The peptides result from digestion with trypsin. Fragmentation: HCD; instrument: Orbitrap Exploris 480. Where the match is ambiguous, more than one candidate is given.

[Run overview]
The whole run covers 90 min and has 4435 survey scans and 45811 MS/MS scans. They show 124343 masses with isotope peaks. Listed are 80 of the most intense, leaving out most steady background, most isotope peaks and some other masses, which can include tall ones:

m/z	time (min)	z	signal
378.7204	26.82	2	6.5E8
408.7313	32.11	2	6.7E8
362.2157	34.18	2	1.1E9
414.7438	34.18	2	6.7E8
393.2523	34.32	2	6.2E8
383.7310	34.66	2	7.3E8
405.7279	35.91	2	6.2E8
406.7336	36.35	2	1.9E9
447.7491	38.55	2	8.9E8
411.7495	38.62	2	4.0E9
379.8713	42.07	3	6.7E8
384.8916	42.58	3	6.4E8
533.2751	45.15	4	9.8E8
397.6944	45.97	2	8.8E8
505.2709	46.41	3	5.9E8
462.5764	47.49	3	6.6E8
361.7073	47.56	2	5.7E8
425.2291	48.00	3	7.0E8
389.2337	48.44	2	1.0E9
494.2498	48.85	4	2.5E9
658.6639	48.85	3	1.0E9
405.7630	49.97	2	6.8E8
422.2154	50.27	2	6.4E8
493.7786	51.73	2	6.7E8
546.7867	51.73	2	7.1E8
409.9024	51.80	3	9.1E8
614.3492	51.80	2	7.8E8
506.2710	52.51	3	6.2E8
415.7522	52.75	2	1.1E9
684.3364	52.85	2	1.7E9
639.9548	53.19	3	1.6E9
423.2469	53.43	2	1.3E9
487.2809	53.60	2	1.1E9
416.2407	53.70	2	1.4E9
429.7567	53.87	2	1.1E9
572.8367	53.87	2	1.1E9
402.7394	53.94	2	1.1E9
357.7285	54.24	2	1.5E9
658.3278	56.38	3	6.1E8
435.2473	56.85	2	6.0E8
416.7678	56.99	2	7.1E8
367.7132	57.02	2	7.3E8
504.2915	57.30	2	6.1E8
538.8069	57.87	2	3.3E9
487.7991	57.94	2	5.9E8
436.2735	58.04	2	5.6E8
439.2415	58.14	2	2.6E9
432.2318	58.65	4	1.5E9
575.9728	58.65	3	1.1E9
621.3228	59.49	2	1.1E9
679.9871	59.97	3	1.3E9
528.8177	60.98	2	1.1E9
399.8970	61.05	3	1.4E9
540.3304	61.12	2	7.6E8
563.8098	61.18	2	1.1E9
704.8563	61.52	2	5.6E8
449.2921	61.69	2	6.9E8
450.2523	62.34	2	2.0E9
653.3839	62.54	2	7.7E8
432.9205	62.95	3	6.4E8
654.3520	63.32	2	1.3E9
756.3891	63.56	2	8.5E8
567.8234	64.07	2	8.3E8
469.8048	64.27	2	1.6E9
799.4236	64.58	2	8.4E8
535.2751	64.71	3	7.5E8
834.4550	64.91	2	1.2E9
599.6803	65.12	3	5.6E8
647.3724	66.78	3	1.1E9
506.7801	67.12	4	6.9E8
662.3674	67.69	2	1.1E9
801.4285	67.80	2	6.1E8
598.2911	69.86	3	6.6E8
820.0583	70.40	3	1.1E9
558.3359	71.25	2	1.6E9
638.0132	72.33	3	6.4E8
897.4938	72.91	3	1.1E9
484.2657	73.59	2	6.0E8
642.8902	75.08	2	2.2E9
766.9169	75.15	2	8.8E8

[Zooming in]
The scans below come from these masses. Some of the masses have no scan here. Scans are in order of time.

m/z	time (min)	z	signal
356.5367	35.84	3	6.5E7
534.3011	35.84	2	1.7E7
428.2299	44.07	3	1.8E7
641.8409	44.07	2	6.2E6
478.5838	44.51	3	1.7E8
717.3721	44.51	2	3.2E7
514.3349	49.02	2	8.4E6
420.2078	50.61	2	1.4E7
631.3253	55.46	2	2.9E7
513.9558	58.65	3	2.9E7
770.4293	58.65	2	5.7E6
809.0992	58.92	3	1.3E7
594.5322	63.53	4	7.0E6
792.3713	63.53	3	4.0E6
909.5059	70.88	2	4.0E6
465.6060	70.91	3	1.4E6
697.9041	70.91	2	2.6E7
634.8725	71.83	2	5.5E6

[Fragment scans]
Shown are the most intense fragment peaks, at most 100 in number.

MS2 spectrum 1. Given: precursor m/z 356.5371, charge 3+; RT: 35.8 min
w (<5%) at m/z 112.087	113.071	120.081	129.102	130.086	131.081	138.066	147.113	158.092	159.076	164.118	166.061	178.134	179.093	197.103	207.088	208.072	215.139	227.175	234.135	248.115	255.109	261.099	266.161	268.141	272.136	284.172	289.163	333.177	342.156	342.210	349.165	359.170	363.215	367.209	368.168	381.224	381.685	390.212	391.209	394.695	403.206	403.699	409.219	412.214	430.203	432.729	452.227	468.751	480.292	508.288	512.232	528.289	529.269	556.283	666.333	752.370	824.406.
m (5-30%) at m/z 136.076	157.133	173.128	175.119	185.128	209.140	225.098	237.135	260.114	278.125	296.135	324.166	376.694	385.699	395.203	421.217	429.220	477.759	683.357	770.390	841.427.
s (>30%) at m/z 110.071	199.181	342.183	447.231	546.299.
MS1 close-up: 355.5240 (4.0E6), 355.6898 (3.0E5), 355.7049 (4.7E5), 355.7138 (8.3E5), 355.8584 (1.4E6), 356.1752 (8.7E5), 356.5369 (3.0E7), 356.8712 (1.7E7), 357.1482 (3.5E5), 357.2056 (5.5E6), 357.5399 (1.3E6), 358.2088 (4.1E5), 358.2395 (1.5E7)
Marked peaks:
175.119: y1 +R
289.163: y2 +N
390.212: y3 +T
447.231: y4 +G
546.299: y5 +V
683.357: y6 +H
342.183: y6^2+
770.390: y7 +S
385.699: y7^2+
841.427: y8 +A
421.217: y8^2+
477.759: y9^2+ +I
227.175: b2 +LI
158.092: y1-NH3
272.136: y2-NH3
429.220: y4-H2O
430.203: y4-NH3
528.289: y5-H2O
529.269: y5-NH3
666.333: y6-NH3
333.177: y6-H2O^2+
376.694: y7-H2O^2+
824.406: y8-NH3
412.214: y8-H2O^2+
468.751: y9-H2O^2+
199.181: a2
131.081: AS-CO internal
157.133: IA-CO internal
159.076: AS internal
185.128: IA internal
197.103: SH-CO internal
207.088: SH-H2O internal
209.140: HV-CO internal
225.098: SH internal
237.135: HV internal
278.125: ASH-H2O internal
296.135: ASH internal
324.166: SHV internal
395.203: ASHV internal
409.219: IASH internal
110.071: imm H
112.087: imm R-NH3
Proposed peptides:
#1 LIASHVGTNR (confidence 0.99)

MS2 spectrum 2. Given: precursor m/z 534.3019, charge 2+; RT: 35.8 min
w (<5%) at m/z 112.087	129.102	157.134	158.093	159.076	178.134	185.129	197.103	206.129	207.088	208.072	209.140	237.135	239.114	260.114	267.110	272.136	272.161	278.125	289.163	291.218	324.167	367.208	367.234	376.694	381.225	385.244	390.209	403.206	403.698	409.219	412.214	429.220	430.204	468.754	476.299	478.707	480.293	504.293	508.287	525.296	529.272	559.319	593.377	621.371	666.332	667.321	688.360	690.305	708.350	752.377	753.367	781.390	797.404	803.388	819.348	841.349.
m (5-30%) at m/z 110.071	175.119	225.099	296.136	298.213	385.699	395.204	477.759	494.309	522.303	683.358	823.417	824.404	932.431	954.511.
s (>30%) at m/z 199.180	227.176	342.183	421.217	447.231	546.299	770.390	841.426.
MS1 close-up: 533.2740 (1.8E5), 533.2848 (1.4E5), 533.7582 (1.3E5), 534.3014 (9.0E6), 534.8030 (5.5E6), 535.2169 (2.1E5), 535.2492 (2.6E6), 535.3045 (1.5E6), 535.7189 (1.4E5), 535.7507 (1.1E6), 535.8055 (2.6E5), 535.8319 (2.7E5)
The same neutral mass as scan 1, at another charge and at about the same time. The peaks in common include scan 1's y5, y6, y6^2+, y7, y7^2+, y8, y8^2+ and y9^2+.
Marked peaks:
175.119: y1 +R
289.163: y2 +N
390.209: y3 +T
447.231: y4 +G
546.299: y5 +V
683.358: y6 +H
342.183: y6^2+
770.390: y7 +S
385.699: y7^2+
841.426: y8 +A
421.217: y8^2+
954.511: y9 +I
477.759: y9^2+
227.176: b2 +LI
298.213: b3 +A
385.244: b4 +S
522.303: b5 +H
621.371: b6 +V
158.093: y1-NH3
272.136: y2-NH3
429.220: y4-H2O
430.204: y4-NH3
529.272: y5-NH3
666.332: y6-NH3
752.377: y7-H2O
753.367: y7-NH3
376.694: y7-H2O^2+
823.417: y8-H2O
824.404: y8-NH3
412.214: y8-H2O^2+
468.754: y9-H2O^2+
367.234: b4-H2O
504.293: b5-H2O
199.180: a2
494.309: a5
593.377: a6
525.296: precursor-H2O^2+
157.134: IA-CO internal
159.076: AS internal
185.129: IA internal
197.103: SH-CO internal
207.088: SH-H2O internal
209.140: HV-CO internal
225.099: SH internal
237.135: HV internal
272.161: IAS internal
278.125: ASH-H2O internal
296.136: ASH internal
324.167: SHV internal
395.204: ASHV internal
409.219: IASH internal
110.071: imm H
112.087: imm R-NH3
Proposed peptides:
#1 LIASHVGTNR (confidence 0.99)

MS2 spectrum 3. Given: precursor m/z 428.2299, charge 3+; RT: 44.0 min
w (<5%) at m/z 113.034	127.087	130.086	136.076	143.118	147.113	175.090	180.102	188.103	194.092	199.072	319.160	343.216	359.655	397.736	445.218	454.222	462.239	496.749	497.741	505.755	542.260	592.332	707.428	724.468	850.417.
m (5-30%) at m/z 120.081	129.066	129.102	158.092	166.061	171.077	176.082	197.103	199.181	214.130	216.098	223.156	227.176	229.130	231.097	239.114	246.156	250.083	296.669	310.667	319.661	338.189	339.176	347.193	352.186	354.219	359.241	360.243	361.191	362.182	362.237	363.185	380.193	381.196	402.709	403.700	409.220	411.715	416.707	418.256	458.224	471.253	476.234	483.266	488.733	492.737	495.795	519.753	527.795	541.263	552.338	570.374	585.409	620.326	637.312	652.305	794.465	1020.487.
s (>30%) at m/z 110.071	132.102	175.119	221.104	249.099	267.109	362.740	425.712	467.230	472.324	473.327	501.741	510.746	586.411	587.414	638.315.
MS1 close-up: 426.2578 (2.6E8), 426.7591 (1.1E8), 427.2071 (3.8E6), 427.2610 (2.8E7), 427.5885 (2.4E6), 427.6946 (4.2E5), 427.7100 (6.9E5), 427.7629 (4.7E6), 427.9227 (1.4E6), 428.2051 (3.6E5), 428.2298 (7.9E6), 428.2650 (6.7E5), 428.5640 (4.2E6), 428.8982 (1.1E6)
Marked peaks:
132.102: y1 +L
409.220: y11^3+
214.130: b2 +GR
483.266: b5 +PAT
620.326: b6 +H
310.667: b6^2+
361.191: b7^2+ +T
850.417: b8 +E
425.712: b8^2+
476.234: b9^2+ +T
519.753: b10^2+ +S
227.176: y2-H2O
197.103: b2-NH3
352.186: b7-H2O^2+
416.707: b8-H2O^2+
467.230: b9-H2O^2+
1020.487: b10-H2O
510.746: b10-H2O^2+
592.332: a6
110.071: imm H
Proposed peptides:
#1 GRPATHTETSIL (confidence 0.99)

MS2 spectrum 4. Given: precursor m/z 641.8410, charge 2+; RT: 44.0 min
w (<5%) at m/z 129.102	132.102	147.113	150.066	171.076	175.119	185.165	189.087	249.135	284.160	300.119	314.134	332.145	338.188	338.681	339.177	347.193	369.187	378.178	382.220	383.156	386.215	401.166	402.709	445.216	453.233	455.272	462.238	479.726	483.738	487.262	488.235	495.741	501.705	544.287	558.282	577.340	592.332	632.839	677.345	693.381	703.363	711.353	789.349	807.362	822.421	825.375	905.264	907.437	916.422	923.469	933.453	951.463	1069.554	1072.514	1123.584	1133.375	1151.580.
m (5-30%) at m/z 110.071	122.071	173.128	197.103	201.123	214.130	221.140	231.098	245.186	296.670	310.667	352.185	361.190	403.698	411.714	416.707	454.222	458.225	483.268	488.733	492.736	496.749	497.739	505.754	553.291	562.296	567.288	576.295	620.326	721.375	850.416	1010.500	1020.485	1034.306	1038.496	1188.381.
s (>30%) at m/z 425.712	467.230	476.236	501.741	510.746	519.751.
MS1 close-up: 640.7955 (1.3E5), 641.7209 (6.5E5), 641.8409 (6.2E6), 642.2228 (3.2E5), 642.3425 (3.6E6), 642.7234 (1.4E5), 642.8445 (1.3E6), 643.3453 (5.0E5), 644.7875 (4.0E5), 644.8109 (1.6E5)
Same neutral mass as scan 3, at another charge and at about the same time. Recurring here: scan 3's b6, b6^2+, b7^2+, b8, b8^2+, b9^2+, b10^2+ and y1.
Marked peaks:
132.102: y1 +L
245.186: y2 +I
1069.554: y10
214.130: b2 +GR
382.220: b4 +PA
483.268: b5 +T
620.326: b6 +H
310.667: b6^2+
721.375: b7 +T
361.190: b7^2+
850.416: b8 +E
425.712: b8^2+
951.463: b9 +T
476.236: b9^2+
1038.496: b10 +S
519.751: b10^2+
1151.580: b11 +I
576.295: b11^2+
197.103: b2-NH3
703.363: b7-H2O
352.185: b7-H2O^2+
416.707: b8-H2O^2+
933.453: b9-H2O
467.230: b9-H2O^2+
1020.485: b10-H2O
510.746: b10-H2O^2+
567.288: b11-H2O^2+
455.272: a5
592.332: a6
693.381: a7
822.421: a8
923.469: a9
1010.500: a10
1123.584: a11
632.839: precursor-H2O^2+
171.076: TS-H2O internal
173.128: SI-CO internal
189.087: TS internal
201.123: SI internal
231.098: TE internal
314.134: TET-H2O internal
332.145: TET internal
110.071: imm H
Proposed peptides:
#1 GRPATHTETSIL (confidence 0.99)

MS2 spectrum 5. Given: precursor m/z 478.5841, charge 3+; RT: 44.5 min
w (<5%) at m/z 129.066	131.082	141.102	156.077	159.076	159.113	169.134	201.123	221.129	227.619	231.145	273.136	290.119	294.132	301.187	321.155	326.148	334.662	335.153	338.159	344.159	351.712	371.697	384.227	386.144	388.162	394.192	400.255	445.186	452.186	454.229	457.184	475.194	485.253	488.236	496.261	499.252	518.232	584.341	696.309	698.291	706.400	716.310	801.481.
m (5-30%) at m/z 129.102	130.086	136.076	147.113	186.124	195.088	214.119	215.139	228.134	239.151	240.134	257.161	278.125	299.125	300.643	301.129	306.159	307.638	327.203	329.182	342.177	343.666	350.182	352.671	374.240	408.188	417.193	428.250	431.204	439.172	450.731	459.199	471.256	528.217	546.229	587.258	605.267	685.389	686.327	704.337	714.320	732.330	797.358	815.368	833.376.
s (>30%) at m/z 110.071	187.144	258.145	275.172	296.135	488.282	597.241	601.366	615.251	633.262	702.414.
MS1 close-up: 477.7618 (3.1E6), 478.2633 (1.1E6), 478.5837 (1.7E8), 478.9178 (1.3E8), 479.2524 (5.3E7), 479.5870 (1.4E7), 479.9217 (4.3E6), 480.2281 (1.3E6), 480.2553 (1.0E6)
Marked peaks:
147.113: y1 +K
275.172: y2 +Q
374.240: y3 +V
488.282: y4 +N
601.366: y5 +I
301.187: y5^2+
702.414: y6 +T
351.712: y6^2+
801.481: y7 +V
159.076: b2 +TG
296.135: b3 +H
459.199: b4 +Y
546.229: b5 +S
633.262: b6 +S
732.330: b7 +V
833.376: b8 +T
417.193: b8^2+
129.102: y1-H2O
130.086: y1-NH3
257.161: y2-H2O
258.145: y2-NH3
471.256: y4-NH3
584.341: y5-NH3
685.389: y6-NH3
278.125: b3-H2O
528.217: b5-H2O
615.251: b6-H2O
714.320: b7-H2O
815.368: b8-H2O
408.188: b8-H2O^2+
131.082: a2
431.204: a4
518.232: a5
605.267: a6
704.337: a7
186.124: NV-CO internal
187.144: TI-CO internal
195.088: GH internal
201.123: VT internal
214.119: NV internal
215.139: TI internal
228.134: IN internal
273.136: HY-CO internal
301.129: HY internal
327.203: INV internal
329.182: TIN internal
342.177: NVQ internal
388.162: HYS internal
428.250: VTIN internal
445.186: GHYS internal
475.194: HYSS internal
110.071: imm H
136.076: imm Y
Proposed peptides:
#1 TGHYSSVTINVQK (confidence 0.99)

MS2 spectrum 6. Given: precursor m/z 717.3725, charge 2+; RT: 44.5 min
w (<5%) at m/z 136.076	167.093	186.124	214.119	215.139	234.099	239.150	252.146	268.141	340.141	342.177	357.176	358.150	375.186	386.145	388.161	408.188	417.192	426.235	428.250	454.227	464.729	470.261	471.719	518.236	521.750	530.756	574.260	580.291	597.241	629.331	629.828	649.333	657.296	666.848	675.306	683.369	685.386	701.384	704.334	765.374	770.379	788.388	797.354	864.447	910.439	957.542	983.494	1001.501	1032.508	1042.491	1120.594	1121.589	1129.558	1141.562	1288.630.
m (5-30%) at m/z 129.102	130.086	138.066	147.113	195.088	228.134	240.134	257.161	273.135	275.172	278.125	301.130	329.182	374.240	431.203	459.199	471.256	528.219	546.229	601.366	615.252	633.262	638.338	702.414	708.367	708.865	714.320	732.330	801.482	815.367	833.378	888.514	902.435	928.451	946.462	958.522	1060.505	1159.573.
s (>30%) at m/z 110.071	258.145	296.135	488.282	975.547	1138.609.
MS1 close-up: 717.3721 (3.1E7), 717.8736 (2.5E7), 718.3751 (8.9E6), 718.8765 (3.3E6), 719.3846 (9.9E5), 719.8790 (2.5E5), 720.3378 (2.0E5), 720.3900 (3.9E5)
The same neutral mass as scan 5, in a different charge state and at about the same time. Shared peaks include scan 5's b8^2+, y1, y2, y3, y4, y5, y6 and y7.
Marked peaks:
147.113: y1 +K
275.172: y2 +Q
374.240: y3 +V
488.282: y4 +N
601.366: y5 +I
702.414: y6 +T
801.482: y7 +V
888.514: y8 +S
975.547: y9 +S
1138.609: y10 +Y
638.338: y11^2+ +H
666.848: y12^2+ +G
296.135: b3 +TGH
459.199: b4 +Y
546.229: b5 +S
633.262: b6 +S
732.330: b7 +V
833.378: b8 +T
417.192: b8^2+
946.462: b9 +I
1060.505: b10 +N
530.756: b10^2+
1159.573: b11 +V
580.291: b11^2+
129.102: y1-H2O
130.086: y1-NH3
257.161: y2-H2O
258.145: y2-NH3
471.256: y4-NH3
685.386: y6-NH3
957.542: y9-H2O
958.522: y9-NH3
1120.594: y10-H2O
1121.589: y10-NH3
629.331: y11-H2O^2+
629.828: y11-NH3^2+
278.125: b3-H2O
528.219: b5-H2O
615.252: b6-H2O
714.320: b7-H2O
815.367: b8-H2O
408.188: b8-H2O^2+
928.451: b9-H2O
464.729: b9-H2O^2+
1042.491: b10-H2O
521.750: b10-H2O^2+
1141.562: b11-H2O
268.141: a3
431.203: a4
518.236: a5
704.334: a7
1032.508: a10
708.367: precursor-H2O^2+
708.865: precursor-NH3^2+
167.093: GH-CO internal
186.124: NV-CO internal
195.088: GH internal
214.119: NV internal
215.139: TI internal
228.134: IN internal
273.135: HY-CO internal
301.130: HY internal
329.182: TIN internal
342.177: NVQ internal
358.150: GHY internal
375.186: SSVT internal
388.161: HYS internal
428.250: VTIN internal
110.071: imm H
136.076: imm Y
Proposed peptides:
#1 TGHYSSVTINVQK (confidence 0.99)

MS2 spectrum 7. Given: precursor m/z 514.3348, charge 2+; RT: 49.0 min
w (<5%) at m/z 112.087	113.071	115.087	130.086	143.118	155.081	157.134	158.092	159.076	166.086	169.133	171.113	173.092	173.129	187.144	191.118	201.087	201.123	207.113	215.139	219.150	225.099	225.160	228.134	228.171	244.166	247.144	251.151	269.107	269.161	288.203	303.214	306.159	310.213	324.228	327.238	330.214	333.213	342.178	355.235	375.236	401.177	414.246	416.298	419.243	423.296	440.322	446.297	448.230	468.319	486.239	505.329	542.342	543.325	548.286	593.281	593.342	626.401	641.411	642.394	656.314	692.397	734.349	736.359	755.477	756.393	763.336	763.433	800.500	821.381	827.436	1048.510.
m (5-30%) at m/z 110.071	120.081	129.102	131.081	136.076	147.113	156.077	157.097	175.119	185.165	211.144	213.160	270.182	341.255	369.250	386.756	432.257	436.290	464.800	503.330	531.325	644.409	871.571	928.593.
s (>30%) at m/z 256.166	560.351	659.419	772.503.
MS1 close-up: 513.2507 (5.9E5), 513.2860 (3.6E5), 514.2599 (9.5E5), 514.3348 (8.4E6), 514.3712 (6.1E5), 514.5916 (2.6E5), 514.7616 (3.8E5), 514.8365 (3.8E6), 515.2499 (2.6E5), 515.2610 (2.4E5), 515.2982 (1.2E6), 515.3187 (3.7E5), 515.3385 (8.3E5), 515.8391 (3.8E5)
Marked peaks:
147.113: y1 +K
303.214: y2 +R
416.298: y3 +L
503.330: y4 +S
560.351: y5 +G
659.419: y6 +V
330.214: y6^2+
772.503: y7 +L
386.756: y7^2+
871.571: y8 +V
436.290: y8^2+
928.593: y9 +G
464.800: y9^2+
157.097: b2 +VG
256.166: b3 +V
369.250: b4 +L
468.319: b5 +V
130.086: y1-NH3
542.342: y5-H2O
543.325: y5-NH3
641.411: y6-H2O
642.394: y6-NH3
755.477: y7-NH3
129.102: a2
228.171: a3
341.255: a4
440.322: a5
505.329: precursor-H2O^2+
173.129: SL-CO internal
185.165: VL-CO internal
201.123: SL internal
213.160: VL internal
270.182: GVL internal
414.246: GSLR internal
112.087: imm R-NH3
Proposed peptides:
#1 VGVLVGSLRK (confidence 0.99)

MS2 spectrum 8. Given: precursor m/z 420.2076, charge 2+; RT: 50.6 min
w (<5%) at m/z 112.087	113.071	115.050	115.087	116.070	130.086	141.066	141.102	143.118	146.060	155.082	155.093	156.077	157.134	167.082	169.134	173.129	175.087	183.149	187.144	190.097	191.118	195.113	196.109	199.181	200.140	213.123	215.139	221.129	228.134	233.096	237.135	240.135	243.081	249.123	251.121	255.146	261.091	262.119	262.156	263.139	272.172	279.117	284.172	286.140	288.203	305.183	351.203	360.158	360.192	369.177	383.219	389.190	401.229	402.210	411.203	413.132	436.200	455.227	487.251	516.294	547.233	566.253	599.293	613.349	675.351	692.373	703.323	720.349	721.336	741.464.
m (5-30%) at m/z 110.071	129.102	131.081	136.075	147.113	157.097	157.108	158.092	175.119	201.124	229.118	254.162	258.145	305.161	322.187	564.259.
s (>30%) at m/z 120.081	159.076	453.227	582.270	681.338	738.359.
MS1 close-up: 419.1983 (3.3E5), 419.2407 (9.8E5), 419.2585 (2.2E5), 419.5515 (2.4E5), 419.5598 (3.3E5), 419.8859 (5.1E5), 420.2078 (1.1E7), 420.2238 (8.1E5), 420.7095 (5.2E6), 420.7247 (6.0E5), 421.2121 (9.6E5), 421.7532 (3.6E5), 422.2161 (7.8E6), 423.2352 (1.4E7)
Marked peaks:
175.119: y1 +R
322.187: y2 +F
453.227: y3 +M
582.270: y4 +E
681.338: y5 +V
738.359: y6 +G
159.076: b2 +TG
258.145: b3 +V
157.108: y1-H2O
158.092: y1-NH3
305.161: y2-NH3
436.200: y3-NH3
564.259: y4-H2O
720.349: y6-H2O
721.336: y6-NH3
141.066: b2-H2O
240.135: b3-H2O
369.177: b4-H2O
131.081: a2
411.203: precursor-H2O^2+
129.102: GV-CO internal
157.097: GV internal
201.124: VE-CO internal
229.118: VE internal
233.096: EM-CO internal
243.081: EM-H2O internal
251.121: MF-CO internal
261.091: EM internal
279.117: MF internal
286.140: GVE internal
360.158: VEM internal
112.087: imm R-NH3
120.081: imm F
Proposed peptides:
#1 TGVEMFR (confidence 0.99)

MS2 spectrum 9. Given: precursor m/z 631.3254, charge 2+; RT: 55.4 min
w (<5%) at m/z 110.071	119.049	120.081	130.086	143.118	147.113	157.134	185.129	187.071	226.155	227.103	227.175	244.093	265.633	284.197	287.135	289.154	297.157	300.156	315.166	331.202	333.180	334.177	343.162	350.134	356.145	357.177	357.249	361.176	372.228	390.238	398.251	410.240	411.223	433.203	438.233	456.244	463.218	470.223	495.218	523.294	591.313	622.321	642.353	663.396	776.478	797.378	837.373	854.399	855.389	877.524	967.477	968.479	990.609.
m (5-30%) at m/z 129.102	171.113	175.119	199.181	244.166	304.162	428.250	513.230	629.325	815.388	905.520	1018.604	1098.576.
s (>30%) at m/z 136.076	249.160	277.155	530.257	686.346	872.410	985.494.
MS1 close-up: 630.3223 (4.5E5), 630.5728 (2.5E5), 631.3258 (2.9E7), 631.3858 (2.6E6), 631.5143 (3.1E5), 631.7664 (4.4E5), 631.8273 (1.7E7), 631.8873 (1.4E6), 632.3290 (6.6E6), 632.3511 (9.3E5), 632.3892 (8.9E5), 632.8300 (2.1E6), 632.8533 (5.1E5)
Marked peaks:
175.119: y1 +R
304.162: y2 +E
433.203: y3 +E
530.257: y4 +P
629.325: y5 +V
315.166: y5^2+
686.346: y6 +G
815.388: y7 +E
872.410: y8 +G
985.494: y9 +L
1098.576: y10 +L
277.155: b2 +YL
390.238: b3 +L
287.135: y2-NH3
513.230: y4-NH3
797.378: y7-H2O
854.399: y8-H2O
855.389: y8-NH3
967.477: y9-H2O
372.228: b3-H2O
249.160: a2
622.321: precursor-H2O^2+
143.118: LG-CO internal
171.113: LG internal
187.071: GE internal
199.181: LL-CO internal
227.103: PE internal
227.175: LL internal
244.093: GEG internal
284.197: LLG internal
300.156: LGE internal
343.162: GEGV internal
356.145: PEE internal
357.177: LGEG internal
136.076: imm Y
968.479: y9-H2O M+1
Proposed peptides:
#1 YLLGEGVPEER (confidence 0.99)
Looks chimeric with: RQLPPALELPK, charge 2, m/z 631.39; its peaks: y1 147.113, y2 244.166, y3 357.249, b3 398.251, b6 663.396, b7 776.478, b8 905.520, b9 1018.604

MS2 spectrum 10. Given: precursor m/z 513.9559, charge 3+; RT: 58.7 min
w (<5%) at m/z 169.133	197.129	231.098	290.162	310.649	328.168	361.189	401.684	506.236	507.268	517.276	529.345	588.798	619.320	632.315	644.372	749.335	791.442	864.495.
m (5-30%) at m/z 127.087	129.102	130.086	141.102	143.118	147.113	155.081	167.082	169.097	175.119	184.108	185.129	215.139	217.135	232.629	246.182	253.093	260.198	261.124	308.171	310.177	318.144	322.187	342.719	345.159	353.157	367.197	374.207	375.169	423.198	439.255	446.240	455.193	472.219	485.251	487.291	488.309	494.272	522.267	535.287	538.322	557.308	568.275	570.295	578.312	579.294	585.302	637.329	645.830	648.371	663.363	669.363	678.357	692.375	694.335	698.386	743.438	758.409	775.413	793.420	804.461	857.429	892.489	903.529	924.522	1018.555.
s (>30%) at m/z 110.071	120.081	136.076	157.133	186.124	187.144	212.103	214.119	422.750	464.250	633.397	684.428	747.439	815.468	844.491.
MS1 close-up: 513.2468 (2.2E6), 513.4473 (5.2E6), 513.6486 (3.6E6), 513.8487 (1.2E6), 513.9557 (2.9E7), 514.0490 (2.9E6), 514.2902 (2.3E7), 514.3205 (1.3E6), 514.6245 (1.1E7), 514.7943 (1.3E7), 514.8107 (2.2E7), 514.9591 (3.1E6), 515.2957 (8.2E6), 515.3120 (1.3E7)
Marked peaks:
147.113: y1 +K
310.177: y2 +Y
367.197: y3 +G
464.250: y4 +P
232.629: y4^2+
535.287: y5 +A
648.371: y6 +L
747.439: y7 +V
804.461: y8 +G
903.529: y9 +V
1018.555: y10 +D
578.312: y11^2+ +H
663.363: y13^2+ +GL
215.139: b2 +TL
637.329: b6
793.420: b8 +VG
892.489: b9 +V
129.102: y1-H2O
130.086: y1-NH3
446.240: y4-H2O
197.129: b2-H2O
619.320: b6-H2O
775.413: b8-H2O
187.144: a2
864.495: a9
308.171: GLH internal
318.144: PGY internal
423.198: GLHD internal
110.071: imm H
136.076: imm Y
Proposed peptides:
#1 TLGLHDVGVLAPGYK (confidence 0.99)

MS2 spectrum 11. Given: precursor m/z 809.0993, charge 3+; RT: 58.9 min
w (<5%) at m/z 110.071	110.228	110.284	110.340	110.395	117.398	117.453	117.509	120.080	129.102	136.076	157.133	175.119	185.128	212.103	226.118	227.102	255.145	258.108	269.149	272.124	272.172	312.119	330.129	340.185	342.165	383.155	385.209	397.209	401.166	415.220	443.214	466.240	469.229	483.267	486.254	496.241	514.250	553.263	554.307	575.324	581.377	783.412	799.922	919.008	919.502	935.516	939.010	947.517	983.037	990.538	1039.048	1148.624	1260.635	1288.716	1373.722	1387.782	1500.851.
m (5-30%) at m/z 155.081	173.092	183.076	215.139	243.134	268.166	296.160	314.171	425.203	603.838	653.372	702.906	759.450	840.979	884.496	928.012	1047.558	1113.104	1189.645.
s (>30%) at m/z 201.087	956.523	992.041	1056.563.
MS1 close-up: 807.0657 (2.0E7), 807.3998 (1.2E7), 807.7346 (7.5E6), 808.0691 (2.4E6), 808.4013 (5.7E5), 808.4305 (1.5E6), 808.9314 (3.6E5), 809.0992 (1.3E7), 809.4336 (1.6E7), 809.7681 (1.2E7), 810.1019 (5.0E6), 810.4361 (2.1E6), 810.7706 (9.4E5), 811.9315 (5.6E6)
Marked peaks:
175.119: y1 +R
272.172: y2 +P
483.267: y4 +PN
554.307: y5 +A
783.412: y7 +TQ
575.324: y10^2+ +RPI
603.838: y11^2+ +G
653.372: y12^2+ +V
702.906: y13^2+ +V
759.450: y14^2+ +L
840.979: y15^2+ +Y
884.496: y16^2+ +S
928.012: y17^2+ +S
956.523: y18^2+ +G
992.041: y19^2+ +A
1056.563: y20^2+ +E
1113.104: y21^2+ +L
1148.624: y22^2+ +A
201.087: b2 +EA
314.171: b3 +L
443.214: b4 +E
514.250: b5 +A
255.145: y2-NH3
466.240: y4-NH3
1189.645: y11-NH3
1288.716: y12-NH3
1387.782: y13-NH3
1500.851: y14-NH3
919.008: y17-H2O^2+
919.502: y17-NH3^2+
947.517: y18-H2O^2+
983.037: y19-H2O^2+
1047.558: y20-H2O^2+
183.076: b2-H2O
296.160: b3-H2O
425.203: b4-H2O
496.241: b5-H2O
553.263: b6-H2O
173.092: a2
415.220: a4
486.254: a5
157.133: AL-CO internal
185.128: AL internal
212.103: PN internal
215.139: IT internal
243.134: LE internal
258.108: EAG internal
385.209: ALEA internal
136.076: imm Y
Proposed peptides:
#1 EALEAGSSYLVVGRPITQAPNPR (confidence 0.99)

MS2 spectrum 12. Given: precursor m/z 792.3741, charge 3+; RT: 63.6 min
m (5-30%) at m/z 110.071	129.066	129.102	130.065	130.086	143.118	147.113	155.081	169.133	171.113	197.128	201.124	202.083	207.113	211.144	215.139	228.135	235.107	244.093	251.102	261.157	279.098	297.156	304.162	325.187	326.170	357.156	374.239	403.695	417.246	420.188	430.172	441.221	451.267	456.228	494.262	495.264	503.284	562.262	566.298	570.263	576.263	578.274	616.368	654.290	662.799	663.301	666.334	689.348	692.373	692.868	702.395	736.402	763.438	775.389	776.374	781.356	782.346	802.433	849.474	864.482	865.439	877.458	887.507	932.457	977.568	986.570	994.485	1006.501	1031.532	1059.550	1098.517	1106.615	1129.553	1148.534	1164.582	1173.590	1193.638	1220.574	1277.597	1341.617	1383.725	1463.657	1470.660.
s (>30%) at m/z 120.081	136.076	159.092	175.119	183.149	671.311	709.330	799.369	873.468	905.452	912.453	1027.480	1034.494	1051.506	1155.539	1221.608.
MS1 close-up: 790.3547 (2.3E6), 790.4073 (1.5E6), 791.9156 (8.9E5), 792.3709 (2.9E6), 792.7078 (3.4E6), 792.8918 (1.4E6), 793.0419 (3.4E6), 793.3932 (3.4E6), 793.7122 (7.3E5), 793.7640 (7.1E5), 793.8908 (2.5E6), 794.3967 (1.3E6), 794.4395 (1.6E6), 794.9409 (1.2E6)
Marked peaks:
175.119: y1 +R
304.162: y2 +E
441.221: y3 +H
570.263: y4 +E
671.311: y5 +T
799.369: y6 +Q
912.453: y7 +L
1027.480: y8 +D
1098.517: y9 +A
1155.539: y10 +G
578.274: y10^2+
1341.617: y11 +W
1470.660: y12 +E
562.262: b4
709.330: b5 +F
403.695: b6^2+ +P
905.452: b7 +V
1034.494: b8 +E
1220.574: b9 +W
1277.597: b10 +G
1463.657: b12 +AD
654.290: y5-NH3
781.356: y6-H2O
782.346: y6-NH3
662.799: y11-NH3^2+
877.458: a7
1006.501: a8
129.066: GA internal
169.133: PV-CO internal
197.128: PV internal
244.093: GAD internal
326.170: PVE internal
430.172: WGAD internal
110.071: imm H
120.081: imm F
159.092: imm W
663.301: y11-NH3^2+ M+1
Proposed peptides:
#1 ERFEFPVEWGADLQTEHER (confidence 0.98)

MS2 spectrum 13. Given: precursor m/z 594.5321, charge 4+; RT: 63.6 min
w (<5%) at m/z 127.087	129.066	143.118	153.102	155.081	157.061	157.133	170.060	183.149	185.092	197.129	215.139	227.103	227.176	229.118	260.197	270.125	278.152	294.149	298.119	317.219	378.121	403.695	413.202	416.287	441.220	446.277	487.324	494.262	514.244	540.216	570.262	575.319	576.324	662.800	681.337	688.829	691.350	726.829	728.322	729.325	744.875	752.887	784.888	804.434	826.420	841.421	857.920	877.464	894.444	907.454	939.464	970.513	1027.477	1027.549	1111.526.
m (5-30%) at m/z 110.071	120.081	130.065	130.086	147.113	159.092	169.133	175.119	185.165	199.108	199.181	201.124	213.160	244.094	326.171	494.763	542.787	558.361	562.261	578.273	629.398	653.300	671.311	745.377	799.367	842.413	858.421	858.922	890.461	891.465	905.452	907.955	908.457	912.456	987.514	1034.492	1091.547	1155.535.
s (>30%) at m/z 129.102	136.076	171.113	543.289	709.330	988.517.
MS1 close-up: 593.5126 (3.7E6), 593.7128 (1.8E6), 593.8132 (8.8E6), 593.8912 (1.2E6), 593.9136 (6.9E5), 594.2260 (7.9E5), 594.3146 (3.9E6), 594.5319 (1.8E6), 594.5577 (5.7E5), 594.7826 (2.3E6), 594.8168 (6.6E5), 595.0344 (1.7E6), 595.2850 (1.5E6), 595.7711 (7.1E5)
The same neutral mass as scan 12, at another charge and at about the same time. The peaks in common include scan 12's y3, y4, y5, y6, y7, y8, y10 and y10^2+.
Marked peaks:
175.119: y1 +R
441.220: y3 +HE
570.262: y4 +E
671.311: y5 +T
799.367: y6 +Q
912.456: y7 +L
1027.477: y8 +D
514.244: y8^2+
1155.535: y10 +GA
578.273: y10^2+
562.261: b4
709.330: b5 +F
403.695: b6^2+ +P
905.452: b7 +V
1034.492: b8 +E
653.300: y5-H2O
894.444: y7-H2O
662.800: y11-NH3^2+
726.829: y12-H2O^2+
681.337: a5
244.094: GAD internal
326.171: PVE internal
110.071: imm H
120.081: imm F
159.092: imm W
Proposed peptides:
#1 ERFEFPVEWGADLQTEHER (confidence 0.99)
Looks chimeric with: ILQM[Oxidation]HANHREEIPEVYAGDIAAAVGLK, charge 5, m/z 593.11; its peaks: y1 147.113, b2 227.176, y2 260.197, y3 317.219, y4 416.287, y5 487.324, y6 558.361, y7 629.398

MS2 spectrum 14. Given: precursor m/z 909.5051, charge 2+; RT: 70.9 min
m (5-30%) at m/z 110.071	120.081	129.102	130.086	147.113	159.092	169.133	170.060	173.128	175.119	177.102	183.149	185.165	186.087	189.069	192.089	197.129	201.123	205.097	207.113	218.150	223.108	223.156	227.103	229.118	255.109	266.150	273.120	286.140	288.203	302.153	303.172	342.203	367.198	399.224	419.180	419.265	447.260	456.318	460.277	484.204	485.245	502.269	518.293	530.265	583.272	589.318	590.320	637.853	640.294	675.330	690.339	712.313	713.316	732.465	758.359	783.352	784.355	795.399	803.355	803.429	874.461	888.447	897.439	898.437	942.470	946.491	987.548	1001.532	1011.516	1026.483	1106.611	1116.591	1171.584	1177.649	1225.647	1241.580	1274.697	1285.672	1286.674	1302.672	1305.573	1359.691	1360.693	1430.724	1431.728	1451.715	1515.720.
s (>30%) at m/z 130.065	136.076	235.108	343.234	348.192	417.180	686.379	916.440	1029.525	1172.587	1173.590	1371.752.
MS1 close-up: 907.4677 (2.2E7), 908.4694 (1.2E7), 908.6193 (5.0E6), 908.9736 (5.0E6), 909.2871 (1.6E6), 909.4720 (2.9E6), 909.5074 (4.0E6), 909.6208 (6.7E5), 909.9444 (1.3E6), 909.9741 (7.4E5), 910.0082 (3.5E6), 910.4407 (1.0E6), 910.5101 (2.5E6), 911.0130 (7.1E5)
Marked peaks:
147.113: y1 +K
343.234: y3 +PV
456.318: y4 +L
732.465: y6 +YL
1106.611: y10
1177.649: y11 +A
1274.697: y12 +P
637.853: y12^2+
1371.752: y13 +P
686.379: y13^2+
235.108: b2 +YA
348.192: b3 +L
447.260: b4 +V
129.102: y1-H2O
130.086: y1-NH3
987.548: y9-H2O
207.113: a2
419.265: a4
266.150: PPA internal
367.198: PPAT internal
136.076: imm Y
Proposed peptides:
#1 YALVPPATSADYLLPVK (confidence 0.99)

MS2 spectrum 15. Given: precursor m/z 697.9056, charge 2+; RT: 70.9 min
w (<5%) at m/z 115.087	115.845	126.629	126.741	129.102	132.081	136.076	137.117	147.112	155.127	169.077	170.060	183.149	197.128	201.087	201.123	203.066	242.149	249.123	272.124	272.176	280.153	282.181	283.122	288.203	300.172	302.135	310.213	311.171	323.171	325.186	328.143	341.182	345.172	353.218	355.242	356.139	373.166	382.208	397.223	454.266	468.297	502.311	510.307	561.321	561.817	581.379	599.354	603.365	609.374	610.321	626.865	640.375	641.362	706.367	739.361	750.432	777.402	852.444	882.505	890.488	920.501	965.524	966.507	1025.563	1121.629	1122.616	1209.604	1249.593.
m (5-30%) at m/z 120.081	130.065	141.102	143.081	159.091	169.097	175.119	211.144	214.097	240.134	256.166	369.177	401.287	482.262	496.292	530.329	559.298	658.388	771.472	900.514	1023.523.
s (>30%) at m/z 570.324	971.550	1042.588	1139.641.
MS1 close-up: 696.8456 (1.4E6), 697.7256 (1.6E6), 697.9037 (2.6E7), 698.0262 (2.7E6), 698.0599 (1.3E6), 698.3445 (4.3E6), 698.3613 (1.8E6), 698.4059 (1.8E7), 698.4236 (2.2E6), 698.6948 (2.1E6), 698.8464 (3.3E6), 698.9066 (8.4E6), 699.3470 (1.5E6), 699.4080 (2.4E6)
Marked peaks:
175.119: y1 +R
288.203: y2 +L
401.287: y3 +L
530.329: y4 +E
658.388: y5 +Q
771.472: y6 +L
900.514: y7 +E
971.550: y8 +A
1042.588: y9 +A
1139.641: y10 +P
570.324: y10^2+
626.865: y11^2+ +I
143.081: b2 +AA
256.166: b3 +I
353.218: b4 +P
640.375: y5-H2O
641.362: y5-NH3
882.505: y7-H2O
1025.563: y9-NH3
1121.629: y10-H2O
1122.616: y10-NH3
561.321: y10-H2O^2+
115.087: a2
141.102: PA-CO internal
169.097: PA internal
183.149: IP-CO internal
201.087: AE internal
211.144: IP internal
240.134: PAA internal
242.149: LQ internal
272.124: AAE internal
282.181: AIP internal
369.177: PAAE internal
482.262: PAAEL internal
610.321: PAAELQ internal
Proposed peptides:
#1 AAIPAAELQELLR (confidence 0.99)

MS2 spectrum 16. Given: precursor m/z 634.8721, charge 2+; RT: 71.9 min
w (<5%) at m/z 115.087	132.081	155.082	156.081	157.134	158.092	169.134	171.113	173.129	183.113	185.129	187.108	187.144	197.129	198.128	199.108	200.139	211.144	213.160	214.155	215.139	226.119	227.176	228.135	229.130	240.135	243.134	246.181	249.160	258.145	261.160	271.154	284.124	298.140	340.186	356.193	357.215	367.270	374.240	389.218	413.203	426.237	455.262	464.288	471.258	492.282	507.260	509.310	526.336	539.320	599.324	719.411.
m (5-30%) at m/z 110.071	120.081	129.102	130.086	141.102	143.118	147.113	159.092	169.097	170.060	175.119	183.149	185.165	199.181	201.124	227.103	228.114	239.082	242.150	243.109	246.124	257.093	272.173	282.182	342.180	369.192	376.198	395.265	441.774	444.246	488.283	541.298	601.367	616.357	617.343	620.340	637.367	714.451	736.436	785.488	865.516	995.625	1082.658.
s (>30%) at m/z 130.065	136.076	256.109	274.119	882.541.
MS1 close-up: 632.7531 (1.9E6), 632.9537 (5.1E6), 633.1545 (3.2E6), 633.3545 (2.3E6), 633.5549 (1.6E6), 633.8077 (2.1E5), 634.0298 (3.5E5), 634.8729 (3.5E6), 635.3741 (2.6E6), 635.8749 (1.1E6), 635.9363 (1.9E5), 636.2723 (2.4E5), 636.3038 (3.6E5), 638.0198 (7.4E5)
Marked peaks:
147.113: y1 +K
246.181: y2 +V
374.240: y3 +Q
488.283: y4 +N
601.367: y5 +L
714.451: y6 +L
785.488: y7 +A
882.541: y8 +P
441.774: y8^2+
995.625: y9 +I
1082.658: y10 +S
274.119: b2 +WS
129.102: y1-H2O
130.086: y1-NH3
357.215: y3-NH3
471.258: y4-NH3
865.516: y8-NH3
256.109: b2-H2O
369.192: b3-H2O
246.124: a2
141.102: PA-CO internal
157.134: AL-CO internal
169.097: PA internal
173.129: SI-CO internal
183.113: SI-H2O internal
183.149: IP-CO internal
185.129: AL internal
199.181: LL-CO internal
200.139: LN-CO internal
201.124: SI internal
211.144: IP internal
227.176: LL internal
228.135: LN internal
243.109: NQ internal
282.182: IPA internal
342.180: NQV internal
356.193: LNQ internal
395.265: IPAL internal
455.262: LNQV internal
509.310: PALLN internal
637.367: PALLNQ internal
159.092: imm W
Proposed peptides:
#1 WSIPALLNQVK (confidence 0.99)

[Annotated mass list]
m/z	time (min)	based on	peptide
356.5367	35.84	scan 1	LIASHVGTNR
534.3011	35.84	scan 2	LIASHVGTNR
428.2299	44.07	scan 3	GRPATHTETSIL
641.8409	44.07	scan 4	GRPATHTETSIL
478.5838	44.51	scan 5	TGHYSSVTINVQK
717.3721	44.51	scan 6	TGHYSSVTINVQK
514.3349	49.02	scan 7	VGVLVGSLRK
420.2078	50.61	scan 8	TGVEMFR
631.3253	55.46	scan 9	YLLGEGVPEER
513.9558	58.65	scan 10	TLGLHDVGVLAPGYK
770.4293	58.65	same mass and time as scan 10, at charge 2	TLGLHDVGVLAPGYK
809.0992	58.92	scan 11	EALEAGSSYLVVGRPITQAPNPR
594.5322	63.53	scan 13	ERFEFPVEWGADLQTEHER
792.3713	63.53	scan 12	ERFEFPVEWGADLQTEHER
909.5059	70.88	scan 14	YALVPPATSADYLLPVK
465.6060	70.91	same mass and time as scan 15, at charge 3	AAIPAAELQELLR
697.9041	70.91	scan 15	AAIPAAELQELLR
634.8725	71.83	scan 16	WSIPALLNQVK